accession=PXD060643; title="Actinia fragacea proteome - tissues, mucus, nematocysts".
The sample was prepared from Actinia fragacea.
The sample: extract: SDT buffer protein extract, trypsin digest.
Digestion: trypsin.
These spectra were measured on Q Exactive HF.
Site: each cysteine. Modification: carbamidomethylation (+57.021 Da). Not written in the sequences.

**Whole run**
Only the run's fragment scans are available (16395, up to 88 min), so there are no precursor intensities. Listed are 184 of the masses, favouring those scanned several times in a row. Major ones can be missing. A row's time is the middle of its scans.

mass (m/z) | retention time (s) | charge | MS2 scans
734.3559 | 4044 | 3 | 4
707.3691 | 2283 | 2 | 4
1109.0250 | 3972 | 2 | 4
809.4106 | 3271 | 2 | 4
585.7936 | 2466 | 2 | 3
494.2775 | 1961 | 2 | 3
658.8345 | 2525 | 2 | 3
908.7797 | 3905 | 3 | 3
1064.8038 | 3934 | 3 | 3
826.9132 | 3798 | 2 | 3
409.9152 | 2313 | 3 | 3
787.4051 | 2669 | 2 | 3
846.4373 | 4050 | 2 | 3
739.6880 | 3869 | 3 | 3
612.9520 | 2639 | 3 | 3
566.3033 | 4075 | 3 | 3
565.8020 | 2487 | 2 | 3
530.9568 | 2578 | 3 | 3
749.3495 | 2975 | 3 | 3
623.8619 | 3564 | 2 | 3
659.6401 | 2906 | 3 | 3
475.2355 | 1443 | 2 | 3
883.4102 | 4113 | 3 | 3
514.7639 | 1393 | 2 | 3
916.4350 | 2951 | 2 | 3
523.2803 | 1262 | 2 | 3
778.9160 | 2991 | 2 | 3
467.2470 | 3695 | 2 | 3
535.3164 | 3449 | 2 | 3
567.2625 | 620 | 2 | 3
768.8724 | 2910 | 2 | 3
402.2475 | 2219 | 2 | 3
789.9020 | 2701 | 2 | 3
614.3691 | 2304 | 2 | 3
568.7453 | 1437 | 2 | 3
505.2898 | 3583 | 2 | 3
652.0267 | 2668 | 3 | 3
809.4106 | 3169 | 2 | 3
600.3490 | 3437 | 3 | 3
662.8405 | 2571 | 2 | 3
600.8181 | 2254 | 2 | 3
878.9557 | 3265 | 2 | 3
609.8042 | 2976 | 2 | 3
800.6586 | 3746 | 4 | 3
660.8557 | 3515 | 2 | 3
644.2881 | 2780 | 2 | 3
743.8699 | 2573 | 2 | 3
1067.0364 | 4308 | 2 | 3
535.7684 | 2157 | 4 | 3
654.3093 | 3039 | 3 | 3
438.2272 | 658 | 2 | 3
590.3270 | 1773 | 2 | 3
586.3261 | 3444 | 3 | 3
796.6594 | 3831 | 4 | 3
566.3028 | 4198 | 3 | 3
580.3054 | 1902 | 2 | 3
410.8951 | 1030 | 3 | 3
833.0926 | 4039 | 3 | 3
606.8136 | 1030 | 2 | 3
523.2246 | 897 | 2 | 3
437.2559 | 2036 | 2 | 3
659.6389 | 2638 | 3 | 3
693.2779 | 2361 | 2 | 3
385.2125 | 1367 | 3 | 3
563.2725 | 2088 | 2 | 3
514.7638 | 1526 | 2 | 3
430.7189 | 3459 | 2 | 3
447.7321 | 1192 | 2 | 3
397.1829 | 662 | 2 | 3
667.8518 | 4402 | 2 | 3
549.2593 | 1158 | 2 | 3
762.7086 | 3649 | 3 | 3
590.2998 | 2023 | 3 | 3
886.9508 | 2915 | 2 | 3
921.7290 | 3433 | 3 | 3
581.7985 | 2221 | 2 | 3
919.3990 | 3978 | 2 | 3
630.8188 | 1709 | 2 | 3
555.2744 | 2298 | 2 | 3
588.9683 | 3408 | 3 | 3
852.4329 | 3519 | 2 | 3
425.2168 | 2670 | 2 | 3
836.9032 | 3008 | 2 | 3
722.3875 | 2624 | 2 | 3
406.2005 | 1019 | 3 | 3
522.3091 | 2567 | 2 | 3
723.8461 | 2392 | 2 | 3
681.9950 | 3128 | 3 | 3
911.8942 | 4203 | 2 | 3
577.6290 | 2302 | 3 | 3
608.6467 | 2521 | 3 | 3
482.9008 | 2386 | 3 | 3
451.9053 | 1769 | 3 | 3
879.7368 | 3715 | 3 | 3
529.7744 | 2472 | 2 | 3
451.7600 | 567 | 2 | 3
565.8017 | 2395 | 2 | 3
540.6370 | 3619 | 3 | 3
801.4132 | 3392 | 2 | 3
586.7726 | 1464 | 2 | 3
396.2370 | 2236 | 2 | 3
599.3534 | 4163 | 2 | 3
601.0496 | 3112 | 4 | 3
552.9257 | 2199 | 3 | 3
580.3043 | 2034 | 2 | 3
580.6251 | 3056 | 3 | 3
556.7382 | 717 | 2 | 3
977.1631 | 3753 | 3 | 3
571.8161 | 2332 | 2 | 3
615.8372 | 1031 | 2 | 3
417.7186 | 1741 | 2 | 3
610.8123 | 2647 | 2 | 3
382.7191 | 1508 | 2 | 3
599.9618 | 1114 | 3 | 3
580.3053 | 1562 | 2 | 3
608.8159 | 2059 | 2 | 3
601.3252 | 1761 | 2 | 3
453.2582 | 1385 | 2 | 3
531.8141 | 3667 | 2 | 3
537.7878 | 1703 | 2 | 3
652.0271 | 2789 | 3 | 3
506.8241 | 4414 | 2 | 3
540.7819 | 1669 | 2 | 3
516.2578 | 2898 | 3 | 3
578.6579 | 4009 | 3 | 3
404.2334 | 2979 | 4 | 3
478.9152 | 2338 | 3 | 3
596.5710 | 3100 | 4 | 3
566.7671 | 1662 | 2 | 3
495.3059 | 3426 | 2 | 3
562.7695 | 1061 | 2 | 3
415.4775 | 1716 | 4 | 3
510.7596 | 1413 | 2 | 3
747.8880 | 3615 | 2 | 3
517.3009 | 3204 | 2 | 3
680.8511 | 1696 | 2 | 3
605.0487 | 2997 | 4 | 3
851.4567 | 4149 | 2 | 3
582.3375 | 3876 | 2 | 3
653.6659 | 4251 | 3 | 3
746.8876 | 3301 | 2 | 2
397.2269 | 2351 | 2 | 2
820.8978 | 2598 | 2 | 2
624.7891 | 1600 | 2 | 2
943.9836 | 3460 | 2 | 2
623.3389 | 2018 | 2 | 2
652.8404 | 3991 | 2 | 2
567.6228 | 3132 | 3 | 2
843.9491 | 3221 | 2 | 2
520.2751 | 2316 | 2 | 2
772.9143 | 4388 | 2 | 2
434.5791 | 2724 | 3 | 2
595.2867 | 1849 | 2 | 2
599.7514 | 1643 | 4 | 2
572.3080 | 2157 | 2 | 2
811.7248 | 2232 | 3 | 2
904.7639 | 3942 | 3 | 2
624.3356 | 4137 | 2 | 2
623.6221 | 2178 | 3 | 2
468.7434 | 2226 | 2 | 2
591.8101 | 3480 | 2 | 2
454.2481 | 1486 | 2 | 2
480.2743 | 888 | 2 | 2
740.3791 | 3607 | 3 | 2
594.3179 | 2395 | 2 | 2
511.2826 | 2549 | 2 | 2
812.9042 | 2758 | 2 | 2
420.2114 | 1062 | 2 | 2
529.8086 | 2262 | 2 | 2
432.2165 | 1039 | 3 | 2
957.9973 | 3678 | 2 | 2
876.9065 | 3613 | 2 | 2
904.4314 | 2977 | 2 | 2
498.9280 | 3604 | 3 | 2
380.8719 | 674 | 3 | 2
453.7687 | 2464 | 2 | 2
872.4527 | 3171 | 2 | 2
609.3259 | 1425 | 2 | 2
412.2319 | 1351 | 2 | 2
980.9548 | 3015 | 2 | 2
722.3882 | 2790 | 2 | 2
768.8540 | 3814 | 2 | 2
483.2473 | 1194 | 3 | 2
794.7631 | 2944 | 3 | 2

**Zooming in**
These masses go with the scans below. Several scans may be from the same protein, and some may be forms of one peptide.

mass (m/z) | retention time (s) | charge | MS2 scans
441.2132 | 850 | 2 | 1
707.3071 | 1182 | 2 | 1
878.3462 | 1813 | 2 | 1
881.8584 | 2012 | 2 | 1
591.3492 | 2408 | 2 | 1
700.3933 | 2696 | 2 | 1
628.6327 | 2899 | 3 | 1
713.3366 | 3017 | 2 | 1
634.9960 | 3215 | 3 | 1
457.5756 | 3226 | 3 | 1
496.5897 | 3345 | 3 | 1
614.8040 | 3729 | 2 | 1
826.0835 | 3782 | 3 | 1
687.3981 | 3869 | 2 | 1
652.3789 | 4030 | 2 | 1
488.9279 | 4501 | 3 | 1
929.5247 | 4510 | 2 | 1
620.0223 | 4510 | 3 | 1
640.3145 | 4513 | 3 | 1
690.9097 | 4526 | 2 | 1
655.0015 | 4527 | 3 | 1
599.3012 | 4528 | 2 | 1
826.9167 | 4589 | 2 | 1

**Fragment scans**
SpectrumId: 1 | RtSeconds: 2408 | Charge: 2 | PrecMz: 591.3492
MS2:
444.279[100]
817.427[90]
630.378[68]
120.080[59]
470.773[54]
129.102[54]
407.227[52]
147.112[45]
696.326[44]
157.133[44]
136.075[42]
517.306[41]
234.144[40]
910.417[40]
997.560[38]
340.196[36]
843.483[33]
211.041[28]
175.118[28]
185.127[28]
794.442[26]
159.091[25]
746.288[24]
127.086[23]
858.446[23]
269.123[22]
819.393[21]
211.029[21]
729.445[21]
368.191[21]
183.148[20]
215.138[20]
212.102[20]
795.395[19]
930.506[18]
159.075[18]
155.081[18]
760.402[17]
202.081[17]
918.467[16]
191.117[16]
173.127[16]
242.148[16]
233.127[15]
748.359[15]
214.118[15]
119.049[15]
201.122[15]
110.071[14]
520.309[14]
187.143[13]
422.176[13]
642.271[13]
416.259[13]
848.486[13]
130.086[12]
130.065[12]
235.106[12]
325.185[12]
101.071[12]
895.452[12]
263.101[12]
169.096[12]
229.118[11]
Interpretation: ALGPNVSVPISK, probability 99%
Source protein: Alpha-aminoadipic semialdehyde synthase, mitochondrial-like (LOC116286530, A0A6P8GZJ6, Actinia tenebrosa)
Peak annotations: {"y1-H2O": 129.102, "y1-NH3": 130.086, "y1": 147.112, "a2": 157.133, "b2": 185.127, "y2": 234.144, "b3": 242.148, "int(GPN)": 269.123, "int(GPNV)": 368.191, "y4": 444.279, "y9(2+)": 470.773, "y6": 630.378, "y7": 729.445, "y8": 843.483, "y10": 997.560}

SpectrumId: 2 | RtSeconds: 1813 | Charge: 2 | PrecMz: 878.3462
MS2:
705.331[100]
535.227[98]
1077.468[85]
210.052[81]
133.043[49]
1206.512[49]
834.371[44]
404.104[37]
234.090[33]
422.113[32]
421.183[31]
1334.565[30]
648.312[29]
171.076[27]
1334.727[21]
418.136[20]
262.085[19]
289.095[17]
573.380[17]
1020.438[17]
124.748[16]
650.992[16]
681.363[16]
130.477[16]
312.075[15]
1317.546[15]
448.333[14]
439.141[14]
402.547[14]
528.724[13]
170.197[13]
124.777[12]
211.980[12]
Interpretation: CTCQEGWEGINCNK, probability 99%
Source protein: Fibrillin-2-like (LOC116301284, A0A6P8IHD2, Actinia tenebrosa)
Peak annotations: {"a1": 133.043, "a2": 234.090, "b2": 262.085, "int(CQ)": 289.095, "b3-H2O": 404.104, "int(CQE)": 418.136, "y3": 421.183, "b3": 422.113, "y4": 535.227, "y5": 648.312, "y6": 705.331, "y7": 834.371, "y8": 1020.438, "y9": 1077.468, "y10": 1206.512, "y11-NH3": 1317.546, "y11": 1334.565}

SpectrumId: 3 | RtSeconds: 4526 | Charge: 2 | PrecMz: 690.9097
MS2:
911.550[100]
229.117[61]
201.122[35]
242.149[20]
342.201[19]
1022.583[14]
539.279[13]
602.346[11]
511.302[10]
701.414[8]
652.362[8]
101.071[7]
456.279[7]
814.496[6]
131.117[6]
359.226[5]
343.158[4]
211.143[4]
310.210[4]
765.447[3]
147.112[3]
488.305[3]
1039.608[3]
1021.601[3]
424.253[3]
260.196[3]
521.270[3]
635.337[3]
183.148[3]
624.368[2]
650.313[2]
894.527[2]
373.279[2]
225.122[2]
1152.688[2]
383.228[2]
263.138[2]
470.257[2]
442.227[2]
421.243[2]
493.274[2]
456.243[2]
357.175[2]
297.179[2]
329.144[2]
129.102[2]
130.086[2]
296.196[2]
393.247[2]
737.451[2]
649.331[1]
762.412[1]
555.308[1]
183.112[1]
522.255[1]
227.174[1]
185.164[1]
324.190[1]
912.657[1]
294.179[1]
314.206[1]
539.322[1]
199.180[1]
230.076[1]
Interpretation: DLLQPLVNDILK, probability 99%
Source protein: Ras GTPase-activating-like protein IQGAP1 isoform X1 (LOC116297454, A0A6P8IA18, Actinia tenebrosa)
Peak annotations: {"Imm-Q": 101.071, "y1-H2O": 129.102, "y1-NH3": 130.086, "y1": 147.112, "int(PL-CO)": 183.148, "int(LL-CO)": 199.180, "a2": 201.122, "int(PL)": 211.143, "int(LL)": 227.174, "b2": 229.117, "int(ND)": 230.076, "int(LQ)": 242.149, "y2": 260.196, "int(PLV)": 310.210, "a3": 314.206, "b3-H2O": 324.190, "int(VND)": 329.144, "b3": 342.201, "int(NDI)": 343.158, "y3": 373.279, "int(PLVN)": 424.253, "int(LVND)": 442.227, "int(NDIL)": 456.243, "y8(2+)": 456.279, "b4": 470.257, "y4": 488.305, "y9-H2O(2+)": 511.302, "int(PLVND)": 539.279, "y5": 602.346, "int(PLVNDI)": 652.362, "y6": 701.414, "y7": 814.496, "y8-NH3": 894.527, "y8": 911.550, "y9-H2O": 1021.601, "y9-NH3": 1022.583, "y9": 1039.608, "y10": 1152.688}

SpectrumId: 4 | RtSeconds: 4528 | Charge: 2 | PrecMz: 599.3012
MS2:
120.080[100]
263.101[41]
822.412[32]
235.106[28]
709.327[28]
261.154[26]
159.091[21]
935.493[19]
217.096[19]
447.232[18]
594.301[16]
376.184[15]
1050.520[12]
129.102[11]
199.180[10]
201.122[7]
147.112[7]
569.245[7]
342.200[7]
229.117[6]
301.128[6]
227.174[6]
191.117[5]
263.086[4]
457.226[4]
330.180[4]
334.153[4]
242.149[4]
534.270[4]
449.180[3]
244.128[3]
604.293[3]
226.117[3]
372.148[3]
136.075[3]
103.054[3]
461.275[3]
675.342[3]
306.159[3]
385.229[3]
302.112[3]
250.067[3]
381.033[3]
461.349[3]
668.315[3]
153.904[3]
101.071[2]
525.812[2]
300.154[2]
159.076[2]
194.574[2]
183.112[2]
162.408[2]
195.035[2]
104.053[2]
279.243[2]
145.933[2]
Interpretation: FDILDFWNK, probability 99%
Source protein: Uncharacterized protein LOC116307851 (LOC116307851, A0A6P8J899, Actinia tenebrosa)
Peak annotations: {"Imm-F": 120.080, "y1-H2O": 129.102, "y1": 147.112, "Imm-W": 159.091, "int(IL-CO)": 199.180, "int(DI-CO)": 201.122, "int(IL)": 227.174, "int(DI)": 229.117, "a2": 235.106, "y2-NH3": 244.128, "y2": 261.154, "b2": 263.101, "int(WN)": 301.128, "int(FW-CO)": 306.159, "int(FW)": 334.153, "int(DIL)": 342.200, "b3": 376.184, "y3": 447.232, "int(DFW)": 449.180, "int(DILD)": 457.226, "y4": 594.301, "b5": 604.293, "y5": 709.327, "y6": 822.412, "y7": 935.493, "y8": 1050.520}

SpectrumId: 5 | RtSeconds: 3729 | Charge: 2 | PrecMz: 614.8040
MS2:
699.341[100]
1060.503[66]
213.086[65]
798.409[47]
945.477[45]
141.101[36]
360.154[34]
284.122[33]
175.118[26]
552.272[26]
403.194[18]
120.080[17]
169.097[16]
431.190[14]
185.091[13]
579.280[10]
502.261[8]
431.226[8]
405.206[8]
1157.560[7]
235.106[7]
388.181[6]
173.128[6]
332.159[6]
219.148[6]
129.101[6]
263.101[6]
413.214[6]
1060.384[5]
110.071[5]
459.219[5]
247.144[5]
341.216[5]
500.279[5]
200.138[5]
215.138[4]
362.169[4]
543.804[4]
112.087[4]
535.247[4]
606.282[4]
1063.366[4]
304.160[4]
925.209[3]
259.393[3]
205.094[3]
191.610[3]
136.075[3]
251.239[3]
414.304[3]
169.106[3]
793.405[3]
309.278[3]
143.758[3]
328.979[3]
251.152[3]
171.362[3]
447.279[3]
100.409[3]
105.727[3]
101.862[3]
Interpretation: APDFVFFTER, probability 99%
Source protein: Radixin-like (LOC116303169, A0A6P8INA7, Actinia tenebrosa)
Peak annotations: {"Imm-R-NH3": 112.087, "Imm-F": 120.080, "a2": 141.101, "b2": 169.097, "y1": 175.118, "int(PD-CO)": 185.091, "int(PD)": 213.086, "int(FV-CO)": 219.148, "int(DF-CO)": 235.106, "int(FV)": 247.144, "int(DF)": 263.101, "b3": 284.122, "y2": 304.160, "int(PDF)": 360.154, "int(DFV)": 362.169, "y3-NH3": 388.181, "a4": 403.194, "y3": 405.206, "b4": 431.190, "int(PDFV)": 459.219, "y4-NH3": 535.247, "y4": 552.272, "y9(2+)": 579.280, "prec-NH3(2+)": 606.282, "y5": 699.341, "y6": 798.409, "y7": 945.477, "y8": 1060.503, "y9": 1157.560}

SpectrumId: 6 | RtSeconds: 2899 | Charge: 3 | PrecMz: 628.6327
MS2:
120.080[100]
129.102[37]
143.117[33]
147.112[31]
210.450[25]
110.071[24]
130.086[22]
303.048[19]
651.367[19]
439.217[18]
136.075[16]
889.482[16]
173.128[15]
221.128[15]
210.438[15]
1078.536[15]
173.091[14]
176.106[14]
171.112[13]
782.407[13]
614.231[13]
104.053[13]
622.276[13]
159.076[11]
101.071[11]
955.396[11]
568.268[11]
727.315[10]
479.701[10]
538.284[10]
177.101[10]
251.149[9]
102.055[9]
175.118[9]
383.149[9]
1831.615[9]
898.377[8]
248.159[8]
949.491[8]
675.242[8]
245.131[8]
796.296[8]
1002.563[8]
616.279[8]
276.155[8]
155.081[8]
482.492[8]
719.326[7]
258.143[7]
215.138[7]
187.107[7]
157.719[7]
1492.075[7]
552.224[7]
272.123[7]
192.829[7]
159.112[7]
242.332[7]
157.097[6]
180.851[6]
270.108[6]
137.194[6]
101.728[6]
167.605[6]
Interpretation: NMHSSGIGGGGFMLVYEK, probability 99%
Source protein: Glutathione hydrolase 1 proenzyme-like (LOC116304789, A0A6P8ITA0, Actinia tenebrosa)
Peak annotations: {"Imm-E": 102.055, "Imm-M": 104.053, "Imm-H": 110.071, "Imm-F": 120.080, "y1-H2O": 129.102, "y1-NH3": 130.086, "Imm-Y": 136.075, "int(GI-CO)": 143.117, "y1": 147.112, "int(GI)": 171.112, "int(ML)": 245.131, "y2-H2O": 258.143, "y2": 276.155, "b3": 383.149, "y3": 439.217, "y4": 538.284, "b6": 614.231, "y5": 651.367, "b7": 727.315, "y6": 782.407, "b10": 898.377, "b11": 955.396}

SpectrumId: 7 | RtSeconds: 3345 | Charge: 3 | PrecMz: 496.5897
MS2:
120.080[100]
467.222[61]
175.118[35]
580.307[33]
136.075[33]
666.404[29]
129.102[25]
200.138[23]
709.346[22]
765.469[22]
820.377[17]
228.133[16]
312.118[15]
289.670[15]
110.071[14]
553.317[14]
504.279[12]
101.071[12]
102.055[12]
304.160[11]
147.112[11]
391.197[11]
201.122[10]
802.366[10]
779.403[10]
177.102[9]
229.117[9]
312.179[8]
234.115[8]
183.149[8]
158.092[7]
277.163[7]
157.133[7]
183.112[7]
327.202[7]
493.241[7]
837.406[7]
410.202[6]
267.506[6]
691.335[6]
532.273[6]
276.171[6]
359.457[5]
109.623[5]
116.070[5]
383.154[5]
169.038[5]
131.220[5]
Interpretation: FKDIFQEIYER, probability 99%
Source protein: Isocitrate dehydrogenase [NADP] (LOC116303639, A0A6P8IQ88, Actinia tenebrosa)
Peak annotations: {"Imm-Q": 101.071, "Imm-E": 102.055, "Imm-F": 120.080, "Imm-Y": 136.075, "y1-NH3": 158.092, "y1": 175.118, "int(DI-CO)": 201.122, "int(DI)": 229.117, "y3(2+)": 234.115, "b2": 276.171, "y2": 304.160, "b3": 391.197, "y6-H2O(2+)": 410.202, "y3": 467.222, "b4": 504.279, "y4": 580.307, "y5-H2O": 691.335, "y5": 709.346, "b6": 779.403, "y6-NH3": 820.377, "y6": 837.406}

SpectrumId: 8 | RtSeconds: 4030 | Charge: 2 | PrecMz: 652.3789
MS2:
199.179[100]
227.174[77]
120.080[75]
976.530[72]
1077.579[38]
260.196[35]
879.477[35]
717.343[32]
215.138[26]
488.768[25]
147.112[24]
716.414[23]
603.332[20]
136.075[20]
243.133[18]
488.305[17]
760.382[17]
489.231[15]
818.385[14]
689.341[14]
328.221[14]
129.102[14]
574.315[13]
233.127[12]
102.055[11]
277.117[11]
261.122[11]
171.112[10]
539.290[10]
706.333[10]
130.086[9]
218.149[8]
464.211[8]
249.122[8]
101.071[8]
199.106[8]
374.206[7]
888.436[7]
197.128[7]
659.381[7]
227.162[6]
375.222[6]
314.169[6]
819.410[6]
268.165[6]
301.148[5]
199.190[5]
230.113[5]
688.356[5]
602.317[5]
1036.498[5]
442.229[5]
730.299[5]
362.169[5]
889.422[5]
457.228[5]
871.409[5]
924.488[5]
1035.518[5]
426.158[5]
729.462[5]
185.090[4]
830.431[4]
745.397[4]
Interpretation: LITPYLDLDIK, probability 99%
Source protein: Isocitrate dehydrogenase [NADP] (LOC116303639, A0A6P8IQ88, Actinia tenebrosa)
Peak annotations: {"y1-H2O": 129.102, "y1-NH3": 130.086, "Imm-Y": 136.075, "y1": 147.112, "int(TP-CO)": 171.112, "int(IT-H2O)": 197.128, "int(TP)": 199.106, "a2": 199.179, "int(IT)": 215.138, "b2": 227.174, "int(PY-CO)": 233.127, "y2": 260.196, "int(PY)": 261.122, "b3": 328.221, "int(TPY)": 362.169, "int(PYL)": 374.206, "y3": 375.222, "int(LDLD)": 457.228, "y4": 488.305, "y8(2+)": 488.768, "int(PYLD)": 489.231, "y9(2+)": 539.290, "int(PYLDL)": 602.317, "y5": 603.332, "y6": 716.414, "int(PYLDLD)": 717.343, "y7": 879.477, "y8": 976.530, "y9": 1077.579}

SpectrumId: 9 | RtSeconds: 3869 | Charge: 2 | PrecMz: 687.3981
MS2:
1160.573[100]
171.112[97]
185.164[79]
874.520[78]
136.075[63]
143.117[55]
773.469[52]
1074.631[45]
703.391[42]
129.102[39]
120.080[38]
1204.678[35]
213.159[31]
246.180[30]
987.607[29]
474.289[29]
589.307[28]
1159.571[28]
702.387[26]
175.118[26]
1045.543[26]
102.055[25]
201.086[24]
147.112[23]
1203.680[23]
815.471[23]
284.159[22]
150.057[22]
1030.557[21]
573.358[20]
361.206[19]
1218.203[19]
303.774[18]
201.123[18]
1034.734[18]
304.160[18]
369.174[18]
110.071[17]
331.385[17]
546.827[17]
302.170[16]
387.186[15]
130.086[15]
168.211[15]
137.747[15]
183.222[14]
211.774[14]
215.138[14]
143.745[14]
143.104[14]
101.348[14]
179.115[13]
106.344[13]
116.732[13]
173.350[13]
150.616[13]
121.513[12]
Interpretation: VAESLTSLVLDVK, probability 99%
Source protein: Thymidine phosphorylase (LOC116289908, A0A6P8HJD7, Actinia tenebrosa)
Peak annotations: {"Imm-E": 102.055, "y1-H2O": 129.102, "y1-NH3": 130.086, "a2": 143.117, "y1": 147.112, "b2": 171.112, "y2": 246.180, "int(SLT-H2O)": 284.159, "int(SLT)": 302.170, "y3": 361.206, "b4-H2O": 369.174, "b4": 387.186, "y4": 474.289, "y5": 573.358, "y7": 773.469, "y8": 874.520, "y9": 987.607, "y10": 1074.631, "y11": 1203.680}

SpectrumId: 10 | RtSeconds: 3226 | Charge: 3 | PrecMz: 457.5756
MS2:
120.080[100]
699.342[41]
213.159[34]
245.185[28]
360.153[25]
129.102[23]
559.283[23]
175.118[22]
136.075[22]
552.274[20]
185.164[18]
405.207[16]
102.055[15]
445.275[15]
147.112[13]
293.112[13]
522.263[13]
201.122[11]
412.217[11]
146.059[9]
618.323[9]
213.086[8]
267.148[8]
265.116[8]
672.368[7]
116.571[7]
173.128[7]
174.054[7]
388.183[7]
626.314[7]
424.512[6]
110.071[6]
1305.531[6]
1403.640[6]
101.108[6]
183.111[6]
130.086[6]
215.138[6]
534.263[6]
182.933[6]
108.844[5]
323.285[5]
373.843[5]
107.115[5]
Interpretation: KAPDFIFFTER, probability 99%
Source protein: a variant or close relative of Radixin-like (LOC116303169, A0A6P8INA7, Actinia tenebrosa)
Peak annotations: {"a1": 101.108, "Imm-E": 102.055, "Imm-F": 120.080, "y1": 175.118, "b2-NH3": 183.111, "int(PD)": 213.086, "int(PDF)": 360.153, "y3-NH3": 388.183, "y3": 405.207, "b4": 412.217, "y4-H2O": 534.263, "y4": 552.274, "b5": 559.283, "b6": 672.368, "y5": 699.342}

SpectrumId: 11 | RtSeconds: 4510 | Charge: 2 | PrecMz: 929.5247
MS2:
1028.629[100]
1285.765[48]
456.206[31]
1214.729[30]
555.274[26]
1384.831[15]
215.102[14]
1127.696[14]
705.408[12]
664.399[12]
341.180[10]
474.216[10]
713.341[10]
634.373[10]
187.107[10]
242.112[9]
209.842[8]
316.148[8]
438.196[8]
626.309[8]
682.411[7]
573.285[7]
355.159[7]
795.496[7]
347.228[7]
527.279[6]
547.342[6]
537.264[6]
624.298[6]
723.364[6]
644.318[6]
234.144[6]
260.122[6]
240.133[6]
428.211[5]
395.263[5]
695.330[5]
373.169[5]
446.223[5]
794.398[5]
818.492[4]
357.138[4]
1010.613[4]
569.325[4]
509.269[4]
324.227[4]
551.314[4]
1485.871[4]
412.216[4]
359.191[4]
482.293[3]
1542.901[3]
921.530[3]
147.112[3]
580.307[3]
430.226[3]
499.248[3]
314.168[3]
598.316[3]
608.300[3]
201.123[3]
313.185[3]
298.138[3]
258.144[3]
Interpretation: DVTGTVASVPLIASSIISK, probability 90%
Source protein: Thymidine phosphorylase (LOC116289908, A0A6P8HJD7, Actinia tenebrosa)
Peak annotations: {"y1": 147.112, "a2": 187.107, "int(VT)": 201.123, "b2": 215.102, "y2": 234.144, "int(VTG-H2O)": 240.133, "int(TGT-H2O)": 242.112, "int(VTG)": 258.144, "int(TGT)": 260.122, "b3-H2O": 298.138, "b3": 316.148, "int(PLI)": 324.227, "y3": 347.228, "b4-H2O": 355.159, "int(VTGT)": 359.191, "b4": 373.169, "int(PLIA)": 395.263, "a5": 446.223, "b5-H2O": 456.206, "b5": 474.216, "int(PLIAS)": 482.293, "y5": 547.342, "b6-H2O": 555.274, "int(PLIASS)": 569.325, "b6": 573.285, "b7-H2O": 626.309, "y6": 634.373, "b7": 644.318, "y7": 705.408, "b8-H2O": 713.341, "y8": 818.492, "y10-H2O": 1010.613, "y10": 1028.629, "y11": 1127.696, "y12": 1214.729, "y13": 1285.765, "y14": 1384.831, "y15": 1485.871, "y16": 1542.901}

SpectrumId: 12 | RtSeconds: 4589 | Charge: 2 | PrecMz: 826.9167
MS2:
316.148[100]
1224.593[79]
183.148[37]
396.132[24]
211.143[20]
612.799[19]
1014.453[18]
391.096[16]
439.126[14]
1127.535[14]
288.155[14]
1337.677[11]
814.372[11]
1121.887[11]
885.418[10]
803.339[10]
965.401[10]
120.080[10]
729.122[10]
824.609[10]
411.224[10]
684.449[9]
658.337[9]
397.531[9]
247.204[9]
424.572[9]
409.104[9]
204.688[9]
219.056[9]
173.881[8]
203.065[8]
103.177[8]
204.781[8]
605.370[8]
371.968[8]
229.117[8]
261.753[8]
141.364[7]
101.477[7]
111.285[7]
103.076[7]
Interpretation: SDLLPIEAMMEYLK, probability 99%
Source protein: Radixin-like (LOC116303169, A0A6P8INA7, Actinia tenebrosa)
Peak annotations: {"int(LP-CO)": 183.148, "b2": 203.065, "int(LP)": 211.143, "int(DL)": 229.117, "a3": 288.155, "b3": 316.148, "b4-H2O": 411.224, "y10(2+)": 612.799, "y6": 814.372, "y7": 885.418, "y8": 1014.453, "y9": 1127.535, "y10": 1224.593, "y11": 1337.677}

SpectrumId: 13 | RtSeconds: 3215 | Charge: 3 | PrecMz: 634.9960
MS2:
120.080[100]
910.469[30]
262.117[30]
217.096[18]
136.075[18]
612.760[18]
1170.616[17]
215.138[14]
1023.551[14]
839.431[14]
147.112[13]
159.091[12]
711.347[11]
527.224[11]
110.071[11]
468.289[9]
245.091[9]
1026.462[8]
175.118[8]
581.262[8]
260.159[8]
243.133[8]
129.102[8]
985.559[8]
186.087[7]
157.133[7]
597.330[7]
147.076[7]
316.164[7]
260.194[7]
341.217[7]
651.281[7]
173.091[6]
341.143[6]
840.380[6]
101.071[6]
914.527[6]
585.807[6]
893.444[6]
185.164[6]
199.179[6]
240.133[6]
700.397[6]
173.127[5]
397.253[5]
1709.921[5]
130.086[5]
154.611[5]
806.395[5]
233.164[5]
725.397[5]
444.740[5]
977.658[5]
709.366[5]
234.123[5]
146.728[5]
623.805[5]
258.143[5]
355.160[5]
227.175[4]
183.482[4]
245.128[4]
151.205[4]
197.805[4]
Interpretation: FNVDGSIFIANQEAHIK, probability 99%
Source protein: Eukaryotic translation initiation factor 3 subunit K (LOC116288081, A0A6P8HDM7, Actinia tenebrosa)
Peak annotations: {"Imm-Q": 101.071, "Imm-H": 110.071, "Imm-F": 120.080, "y1-H2O": 129.102, "y1-NH3": 130.086, "y1": 147.112, "int(AN)": 186.087, "a2": 234.123, "int(GSI-H2O)": 240.133, "b2-NH3": 245.091, "int(GSI)": 258.143, "y2": 260.194, "b2": 262.117, "y3": 397.253, "y4": 468.289, "y10(2+)": 585.807, "y5": 597.330, "y6": 725.397, "y7": 839.431, "y8-NH3": 893.444, "y8": 910.469, "y9": 1023.551, "y10": 1170.616}

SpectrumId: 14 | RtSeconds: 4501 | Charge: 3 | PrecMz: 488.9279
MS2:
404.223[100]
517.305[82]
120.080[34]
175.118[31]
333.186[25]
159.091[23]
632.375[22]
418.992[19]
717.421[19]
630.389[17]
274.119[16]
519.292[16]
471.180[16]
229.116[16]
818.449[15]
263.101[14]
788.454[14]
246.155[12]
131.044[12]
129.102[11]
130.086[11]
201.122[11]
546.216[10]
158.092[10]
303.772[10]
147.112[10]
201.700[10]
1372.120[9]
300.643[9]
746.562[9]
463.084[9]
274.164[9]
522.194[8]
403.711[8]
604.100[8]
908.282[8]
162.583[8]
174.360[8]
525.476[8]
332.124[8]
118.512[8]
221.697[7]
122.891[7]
Interpretation: IDFDSVASIIASAR, probability 99%
Source protein: Eukaryotic translation initiation factor 3 subunit K (LOC116288081, A0A6P8HDM7, Actinia tenebrosa)
Peak annotations: {"Imm-F": 120.080, "y1-NH3": 158.092, "y1": 175.118, "a2": 201.122, "b2": 229.116, "y2": 246.155, "int(DF)": 263.101, "y3": 333.186, "y4": 404.223, "y5": 517.305, "y6": 630.389, "y7": 717.421, "y8": 788.454}

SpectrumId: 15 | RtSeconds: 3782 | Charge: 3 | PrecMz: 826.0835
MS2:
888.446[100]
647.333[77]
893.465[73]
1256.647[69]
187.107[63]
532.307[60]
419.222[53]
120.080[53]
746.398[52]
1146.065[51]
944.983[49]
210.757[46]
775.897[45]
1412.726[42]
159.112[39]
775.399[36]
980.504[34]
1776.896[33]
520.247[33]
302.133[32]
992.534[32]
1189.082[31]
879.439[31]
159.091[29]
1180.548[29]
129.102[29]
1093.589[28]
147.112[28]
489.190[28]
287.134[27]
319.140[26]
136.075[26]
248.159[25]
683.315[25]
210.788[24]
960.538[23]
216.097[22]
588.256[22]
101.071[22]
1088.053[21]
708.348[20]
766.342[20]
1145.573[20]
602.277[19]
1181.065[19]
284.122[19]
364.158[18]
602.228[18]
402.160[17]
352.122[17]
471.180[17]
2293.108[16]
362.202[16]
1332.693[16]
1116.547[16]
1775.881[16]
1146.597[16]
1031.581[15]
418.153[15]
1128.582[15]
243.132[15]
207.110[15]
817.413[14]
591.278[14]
Interpretation: VSDSQALPEHGVYTVFVDLGNTK, probability 99%
Source protein: Methylmalonyl-CoA epimerase, mitochondrial (LOC116306131, A0A6P8J344, Actinia tenebrosa)
Peak annotations: {"Imm-Q": 101.071, "Imm-F": 120.080, "y1-H2O": 129.102, "Imm-Y": 136.075, "y1": 147.112, "a2": 159.112, "b2": 187.107, "int(SQ)": 216.097, "y2": 248.159, "b3-H2O": 284.122, "int(SQA)": 287.134, "b3": 302.133, "y3": 362.202, "int(PEH)": 364.158, "int(DSQA)": 402.160, "int(SDSQ)": 418.153, "y4": 419.222, "int(PEHGV)": 520.247, "y5": 532.307, "b6": 588.256, "b12-NH3(2+)": 602.277, "y6": 647.333, "b13-H2O(2+)": 683.315, "y7": 746.398, "y14(2+)": 775.399, "y14(2+) 13C": 775.897, "y16-H2O(2+)": 879.439, "y16(2+)": 888.446, "y8": 893.465, "y17(2+)": 944.983, "y18(2+)": 980.504, "y9": 992.534, "y20(2+)": 1088.053, "y10": 1093.589, "y21(2+)": 1145.573, "y21(2+) 13C": 1146.065, "y22(2+)": 1189.082, "y11": 1256.647, "y13": 1412.726, "y16": 1775.881, "y16 13C": 1776.896}

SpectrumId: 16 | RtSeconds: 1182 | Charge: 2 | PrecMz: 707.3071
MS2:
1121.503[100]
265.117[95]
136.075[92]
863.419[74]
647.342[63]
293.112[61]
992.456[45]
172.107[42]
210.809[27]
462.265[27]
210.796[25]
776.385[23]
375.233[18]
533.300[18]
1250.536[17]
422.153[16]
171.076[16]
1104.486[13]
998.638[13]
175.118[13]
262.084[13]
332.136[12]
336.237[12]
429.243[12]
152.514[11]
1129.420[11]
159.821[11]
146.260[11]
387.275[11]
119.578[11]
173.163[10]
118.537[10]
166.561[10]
Interpretation: not identified

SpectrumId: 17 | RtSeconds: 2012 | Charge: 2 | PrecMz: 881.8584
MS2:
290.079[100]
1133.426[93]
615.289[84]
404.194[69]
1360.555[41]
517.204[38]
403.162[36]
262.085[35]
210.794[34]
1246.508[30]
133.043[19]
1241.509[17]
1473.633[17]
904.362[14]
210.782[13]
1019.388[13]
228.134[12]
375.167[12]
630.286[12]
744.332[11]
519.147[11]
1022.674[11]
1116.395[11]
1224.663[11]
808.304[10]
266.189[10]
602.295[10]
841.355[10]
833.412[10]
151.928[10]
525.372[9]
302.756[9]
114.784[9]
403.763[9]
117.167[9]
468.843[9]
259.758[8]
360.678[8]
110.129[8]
Interpretation: CEININDCEPNPCK, probability 90%
Source protein: Fibrillin-2-like (LOC116301284, A0A6P8IHD2, Actinia tenebrosa)
Peak annotations: {"a1": 133.043, "int(IN)": 228.134, "a2": 262.085, "b2": 290.079, "a3": 375.167, "b3": 403.162, "y3": 404.194, "b4": 517.204, "int(NDCE)": 519.147, "a5": 602.295, "y5": 615.289, "b5": 630.286, "b6": 744.332, "y7": 904.362, "b8": 1019.388, "y9-NH3": 1116.395, "y9": 1133.426, "y10": 1246.508, "y11": 1360.555, "y12": 1473.633}

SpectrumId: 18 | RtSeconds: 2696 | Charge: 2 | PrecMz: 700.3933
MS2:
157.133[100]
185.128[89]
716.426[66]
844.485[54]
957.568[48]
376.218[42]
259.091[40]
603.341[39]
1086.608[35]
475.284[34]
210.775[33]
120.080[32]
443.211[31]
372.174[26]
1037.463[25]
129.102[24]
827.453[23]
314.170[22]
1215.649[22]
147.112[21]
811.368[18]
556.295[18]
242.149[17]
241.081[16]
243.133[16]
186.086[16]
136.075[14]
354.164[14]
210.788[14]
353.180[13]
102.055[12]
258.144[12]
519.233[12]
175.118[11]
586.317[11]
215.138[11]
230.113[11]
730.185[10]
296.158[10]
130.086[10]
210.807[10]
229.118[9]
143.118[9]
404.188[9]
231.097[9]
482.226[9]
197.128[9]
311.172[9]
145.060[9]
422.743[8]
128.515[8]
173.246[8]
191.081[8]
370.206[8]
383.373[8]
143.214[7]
Interpretation: ALEELQLQVTQK, probability 99%
Source protein: Radixin-like (LOC116303169, A0A6P8INA7, Actinia tenebrosa)
Peak annotations: {"Imm-E": 102.055, "y1-H2O": 129.102, "y1-NH3": 130.086, "y1": 147.112, "a2": 157.133, "b2": 185.128, "int(LE-CO)": 215.138, "int(TQ)": 230.113, "int(EE-CO)": 231.097, "int(EE-H2O)": 241.081, "int(LQ)": 242.149, "int(LE)": 243.133, "y2-NH3": 258.144, "int(EE)": 259.091, "b3-H2O": 296.158, "b3": 314.170, "int(LEE-H2O)": 354.164, "int(QLQ)": 370.206, "int(LEE)": 372.174, "y3": 376.218, "y7(2+)": 422.743, "b4": 443.211, "y4": 475.284, "b5": 556.295, "y5-NH3": 586.317, "y5": 603.341, "y6": 716.426, "y7-NH3": 827.453, "y7": 844.485, "y8": 957.568, "y9": 1086.608, "y10": 1215.649}

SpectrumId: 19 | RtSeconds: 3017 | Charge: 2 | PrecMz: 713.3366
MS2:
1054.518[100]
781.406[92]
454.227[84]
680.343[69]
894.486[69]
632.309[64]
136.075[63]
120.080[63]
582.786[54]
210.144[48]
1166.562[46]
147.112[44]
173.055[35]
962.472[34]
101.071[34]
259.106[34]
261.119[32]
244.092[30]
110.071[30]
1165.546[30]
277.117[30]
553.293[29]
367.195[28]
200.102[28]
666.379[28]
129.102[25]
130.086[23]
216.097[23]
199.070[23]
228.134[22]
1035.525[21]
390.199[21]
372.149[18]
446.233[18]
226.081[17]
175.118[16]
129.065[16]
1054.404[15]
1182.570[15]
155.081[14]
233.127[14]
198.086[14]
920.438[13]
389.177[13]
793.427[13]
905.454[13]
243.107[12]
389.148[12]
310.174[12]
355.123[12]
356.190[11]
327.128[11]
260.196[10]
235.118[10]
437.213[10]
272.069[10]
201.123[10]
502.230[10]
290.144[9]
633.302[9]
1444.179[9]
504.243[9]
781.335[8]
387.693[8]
Interpretation: N[Deamidated]GAQCIDLVSGYK, probability 95%
Source protein: Fibrillin-2-like (LOC116301284, A0A6P8IHD2, Actinia tenebrosa)
Peak annotations: {"Imm-Q": 101.071, "int(GA)": 129.065, "y1-H2O": 129.102, "y1-NH3": 130.086, "Imm-Y": 136.075, "y1": 147.112, "b2": 173.055, "int(AQ)": 200.102, "a3": 216.097, "b3-H2O": 226.081, "b3": 244.092, "y2": 310.174, "b4-NH3": 355.123, "y3": 367.195, "b4": 372.149, "int(CID)": 389.148, "y4": 454.227, "int(CIDL)": 502.230, "y5": 553.293, "y10-H2O(2+)": 582.786, "y6": 666.379, "y7": 781.406, "y8": 894.486, "y9": 1054.518, "y10-NH3": 1165.546, "y10": 1182.570}

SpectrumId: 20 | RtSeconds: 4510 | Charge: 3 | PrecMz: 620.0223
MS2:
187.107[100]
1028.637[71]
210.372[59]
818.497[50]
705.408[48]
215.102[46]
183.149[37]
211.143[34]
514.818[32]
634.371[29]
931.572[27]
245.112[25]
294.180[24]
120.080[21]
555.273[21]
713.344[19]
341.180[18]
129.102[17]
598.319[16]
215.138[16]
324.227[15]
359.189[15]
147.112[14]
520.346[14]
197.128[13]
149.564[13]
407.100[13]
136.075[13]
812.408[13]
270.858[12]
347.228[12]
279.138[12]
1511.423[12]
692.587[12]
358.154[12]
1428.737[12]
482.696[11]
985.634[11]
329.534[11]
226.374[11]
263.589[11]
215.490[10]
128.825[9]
The same neutral mass as scan 11, in a different charge state and at about the same time. The peaks in common include scan 11's b2, y1, y3, y6, y7, y8 and y10.
Interpretation: DVTGTVASVPLIASSIISK, probability 90%
Source protein: Thymidine phosphorylase (LOC116289908, A0A6P8HJD7, Actinia tenebrosa)
Peak annotations: {"y1-H2O": 129.102, "y1": 147.112, "int(PL-CO)": 183.149, "a2": 187.107, "int(VP)": 197.128, "int(PL)": 211.143, "b2": 215.102, "int(PLI)": 324.227, "y3": 347.228, "int(VTGT)": 359.189, "y10(2+)": 514.818, "b6-H2O": 555.273, "y6": 634.371, "y7": 705.408, "b8-H2O": 713.344, "b9-H2O": 812.408, "y8": 818.497, "y9": 931.572, "y10": 1028.637}

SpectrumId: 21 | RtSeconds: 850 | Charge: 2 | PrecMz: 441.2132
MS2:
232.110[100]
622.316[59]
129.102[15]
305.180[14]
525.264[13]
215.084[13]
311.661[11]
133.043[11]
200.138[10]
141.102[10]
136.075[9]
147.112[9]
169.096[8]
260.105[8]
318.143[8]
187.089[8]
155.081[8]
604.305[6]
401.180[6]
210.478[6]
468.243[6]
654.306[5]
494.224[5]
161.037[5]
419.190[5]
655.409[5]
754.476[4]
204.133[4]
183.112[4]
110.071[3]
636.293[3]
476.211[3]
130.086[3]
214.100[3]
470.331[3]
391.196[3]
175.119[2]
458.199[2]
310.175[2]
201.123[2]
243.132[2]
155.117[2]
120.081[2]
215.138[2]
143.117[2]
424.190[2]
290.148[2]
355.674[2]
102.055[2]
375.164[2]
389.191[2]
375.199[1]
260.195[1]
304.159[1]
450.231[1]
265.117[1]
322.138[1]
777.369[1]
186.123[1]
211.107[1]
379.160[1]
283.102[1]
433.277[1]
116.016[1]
Interpretation: CVPGYTGK, probability 99%
Source protein: Fibrillin-2-like (LOC116301284, A0A6P8IHD2, Actinia tenebrosa)
Peak annotations: {"y1-H2O": 129.102, "y1-NH3": 130.086, "a1": 133.043, "Imm-Y": 136.075, "y1": 147.112, "int(PG)": 155.081, "y2-H2O": 186.123, "y2": 204.133, "a2": 232.110, "b2": 260.105, "int(YT)": 265.117, "y3": 305.180, "y6(2+)": 311.661, "int(PGY)": 318.143, "int(GYT)": 322.138, "int(GYTG)": 379.160, "int(PGYT)": 419.190, "y4-H2O": 450.231, "y4": 468.243, "int(PGYTG)": 476.211, "y5": 525.264, "y6-H2O": 604.305, "y6": 622.316}

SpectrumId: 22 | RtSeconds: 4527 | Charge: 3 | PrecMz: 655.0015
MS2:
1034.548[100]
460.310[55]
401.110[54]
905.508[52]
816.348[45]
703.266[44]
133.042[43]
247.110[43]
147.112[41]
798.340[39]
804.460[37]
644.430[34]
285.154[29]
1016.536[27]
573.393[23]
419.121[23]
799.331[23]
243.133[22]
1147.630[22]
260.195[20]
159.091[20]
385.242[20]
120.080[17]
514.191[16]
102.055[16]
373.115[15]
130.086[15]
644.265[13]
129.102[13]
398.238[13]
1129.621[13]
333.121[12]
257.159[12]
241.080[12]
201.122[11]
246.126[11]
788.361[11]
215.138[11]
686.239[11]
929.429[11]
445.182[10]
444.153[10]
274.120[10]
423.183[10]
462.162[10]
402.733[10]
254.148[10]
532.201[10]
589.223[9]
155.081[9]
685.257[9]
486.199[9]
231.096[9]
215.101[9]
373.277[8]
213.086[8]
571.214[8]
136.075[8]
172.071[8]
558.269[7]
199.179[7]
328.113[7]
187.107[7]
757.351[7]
Interpretation: EECIGNIIETCAISLLK, probability 99%
Source protein: Gamma-interferon-inducible lysosomal thiol reductase-like (LOC116299509, A0A6P8IE50, Actinia tenebrosa)
Peak annotations: {"a1": 102.055, "y1-H2O": 129.102, "y1-NH3": 130.086, "Imm-C(cam)": 133.042, "y1": 147.112, "int(GN)": 172.071, "int(IS)": 201.122, "int(IE-CO)": 215.138, "a2": 231.096, "b2-H2O": 241.080, "int(IE)": 243.133, "int(CI-CO)": 246.126, "y2": 260.195, "int(CI)": 274.120, "int(IGN)": 285.154, "int(TCA)": 333.121, "y3": 373.277, "int(AISL)": 385.242, "int(IGNI)": 398.238, "b3-H2O": 401.110, "y7(2+)": 402.733, "b3": 419.121, "int(CIGN)": 445.182, "y4": 460.310, "int(ETCA)": 462.162, "b4-H2O": 514.191, "b4": 532.201, "b5-H2O": 571.214, "y5": 573.393, "b5": 589.223, "y6": 644.430, "b6-H2O": 685.257, "b6-NH3": 686.239, "b6": 703.266, "a7": 788.361, "b7-H2O": 798.340, "b7-NH3": 799.331, "y7": 804.460, "b7": 816.348, "y8": 905.508, "b8": 929.429, "y9-H2O": 1016.536, "y9": 1034.548, "y10-H2O": 1129.621, "y10": 1147.630}

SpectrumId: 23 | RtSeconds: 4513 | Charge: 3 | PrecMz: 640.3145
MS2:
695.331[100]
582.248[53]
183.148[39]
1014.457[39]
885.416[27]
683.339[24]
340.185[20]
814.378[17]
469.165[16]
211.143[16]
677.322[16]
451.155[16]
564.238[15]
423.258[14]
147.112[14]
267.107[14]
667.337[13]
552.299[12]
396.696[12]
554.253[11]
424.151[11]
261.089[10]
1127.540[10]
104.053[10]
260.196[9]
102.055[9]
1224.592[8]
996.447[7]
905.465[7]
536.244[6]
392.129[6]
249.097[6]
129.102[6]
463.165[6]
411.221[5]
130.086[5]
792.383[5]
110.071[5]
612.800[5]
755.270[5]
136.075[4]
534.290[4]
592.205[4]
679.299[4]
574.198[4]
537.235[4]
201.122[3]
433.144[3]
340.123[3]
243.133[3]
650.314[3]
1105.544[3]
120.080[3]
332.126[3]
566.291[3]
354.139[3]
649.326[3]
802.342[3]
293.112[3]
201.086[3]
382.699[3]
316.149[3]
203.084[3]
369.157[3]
Relative to scan 12, the neutral mass is about 266.10 Da heavier. The peaks in common include that scan's y6, y7, y8, y9, y10 and y10(2+). Moved by the same mass: scan 12's b2 to 469.165 (b4 here), b3 to 582.248 (b5 here).
Interpretation: EHSDLLPIEAMMEYLK, probability 99%
Source protein: Radixin-like (LOC116303169, A0A6P8INA7, Actinia tenebrosa)
Peak annotations: {"a1": 102.055, "Imm-M": 104.053, "Imm-H": 110.071, "y1-H2O": 129.102, "y1-NH3": 130.086, "Imm-Y": 136.075, "y1": 147.112, "int(LP-CO)": 183.148, "int(EA)": 201.086, "int(AM)": 203.084, "int(LP)": 211.143, "int(IE)": 243.133, "b2-H2O": 249.097, "y2": 260.196, "int(ME)": 261.089, "b2": 267.107, "int(EY)": 293.112, "int(SDL)": 316.149, "int(EAM)": 332.126, "int(HSD)": 340.123, "int(PIE)": 340.185, "b3": 354.139, "int(MME)": 392.129, "b7(2+)": 396.696, "int(PIEA)": 411.221, "y3": 423.258, "int(MEY)": 424.151, "b4-H2O": 451.155, "int(EAMM)": 463.165, "b4": 469.165, "y4-H2O": 534.290, "int(MEYL)": 537.235, "y4": 552.299, "a5": 554.253, "b5-H2O": 564.238, "b5": 582.248, "y10(2+)": 612.800, "a6": 667.337, "b6-H2O": 677.322, "y5": 683.339, "b6": 695.331, "b7": 792.383, "y6": 814.378, "y7": 885.416, "b8": 905.465, "y8-H2O": 996.447, "y8": 1014.457, "b10": 1105.544, "y9": 1127.540, "y10": 1224.592}

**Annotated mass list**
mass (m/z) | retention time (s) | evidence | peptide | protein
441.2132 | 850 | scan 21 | CVPGYTGK | Fibrillin-2-like (A0A6P8IHD2)
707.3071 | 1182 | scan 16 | not assigned | -
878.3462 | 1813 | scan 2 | CTCQEGWEGINCNK | Fibrillin-2-like (A0A6P8IHD2)
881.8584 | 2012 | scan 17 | CEININDCEPNPCK | Fibrillin-2-like (A0A6P8IHD2)
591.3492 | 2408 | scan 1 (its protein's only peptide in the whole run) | ALGPNVSVPISK | Alpha-aminoadipic semialdehyde synthase, mitochondrial-like (A0A6P8GZJ6) (rests on one peptide)
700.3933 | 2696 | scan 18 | ALEELQLQVTQK | Radixin-like (A0A6P8INA7)
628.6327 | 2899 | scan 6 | NMHSSGIGGGGFMLVYEK | Glutathione hydrolase 1 proenzyme-like (A0A6P8ITA0)
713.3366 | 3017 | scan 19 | N[Deamidated]GAQCIDLVSGYK | Fibrillin-2-like (A0A6P8IHD2)
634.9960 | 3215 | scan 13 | FNVDGSIFIANQEAHIK | Eukaryotic translation initiation factor 3 subunit K (A0A6P8HDM7)
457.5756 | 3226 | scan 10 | KAPDFIFFTER | a variant or close relative of Radixin-like (A0A6P8INA7)
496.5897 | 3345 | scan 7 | FKDIFQEIYER | Isocitrate dehydrogenase [NADP] (A0A6P8IQ88)
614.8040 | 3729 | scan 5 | APDFVFFTER | Radixin-like (A0A6P8INA7)
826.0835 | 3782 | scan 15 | VSDSQALPEHGVYTVFVDLGNTK | Methylmalonyl-CoA epimerase, mitochondrial (A0A6P8J344)
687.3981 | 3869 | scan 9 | VAESLTSLVLDVK | Thymidine phosphorylase (A0A6P8HJD7)
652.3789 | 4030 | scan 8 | LITPYLDLDIK | Isocitrate dehydrogenase [NADP] (A0A6P8IQ88)
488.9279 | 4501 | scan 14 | IDFDSVASIIASAR | Eukaryotic translation initiation factor 3 subunit K (A0A6P8HDM7)
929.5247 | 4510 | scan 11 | DVTGTVASVPLIASSIISK | Thymidine phosphorylase (A0A6P8HJD7)
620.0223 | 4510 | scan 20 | DVTGTVASVPLIASSIISK | Thymidine phosphorylase (A0A6P8HJD7)
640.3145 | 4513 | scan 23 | EHSDLLPIEAMMEYLK | Radixin-like (A0A6P8INA7)
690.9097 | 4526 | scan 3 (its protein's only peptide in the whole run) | DLLQPLVNDILK | Ras GTPase-activating-like protein IQGAP1 isoform X1 (A0A6P8IA18) (rests on one peptide)
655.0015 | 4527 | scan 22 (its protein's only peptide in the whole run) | EECIGNIIETCAISLLK | Gamma-interferon-inducible lysosomal thiol reductase-like (A0A6P8IE50) (rests on one peptide)
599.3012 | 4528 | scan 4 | FDILDFWNK | Uncharacterized protein LOC116307851 (A0A6P8J899)
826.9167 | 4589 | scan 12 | SDLLPIEAMMEYLK | Radixin-like (A0A6P8INA7)

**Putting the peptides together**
- Scans 2, 17, 19 and 21: 4 peptides of Fibrillin-2-like (LOC116301284, A0A6P8IHD2, Actinia tenebrosa). These scans cover residues 55-62, 1006-1019, 1566-1578 and 1666-1679 of its 2051 residues.
- Scans 5, 10, 12, 18 and 23: 5 peptides of Radixin-like (LOC116303169, A0A6P8INA7, Actinia tenebrosa) or of its close relatives.
- Scans 7 and 8: 2 peptides of Isocitrate dehydrogenase [NADP] (LOC116303639, A0A6P8IQ88, Actinia tenebrosa). These scans cover residues 68-78 and 260-270 of its 448 residues.
- Scans 9, 11 and 20: 2 peptides of Thymidine phosphorylase (LOC116289908, A0A6P8HJD7, Actinia tenebrosa). These scans cover residues 173-191 and 193-205 of its 453 residues.
- Scans 13 and 14: 2 peptides of Eukaryotic translation initiation factor 3 subunit K (LOC116288081, A0A6P8HDM7, Actinia tenebrosa). These scans cover residues 179-195 and 203-216 of its 216 residues.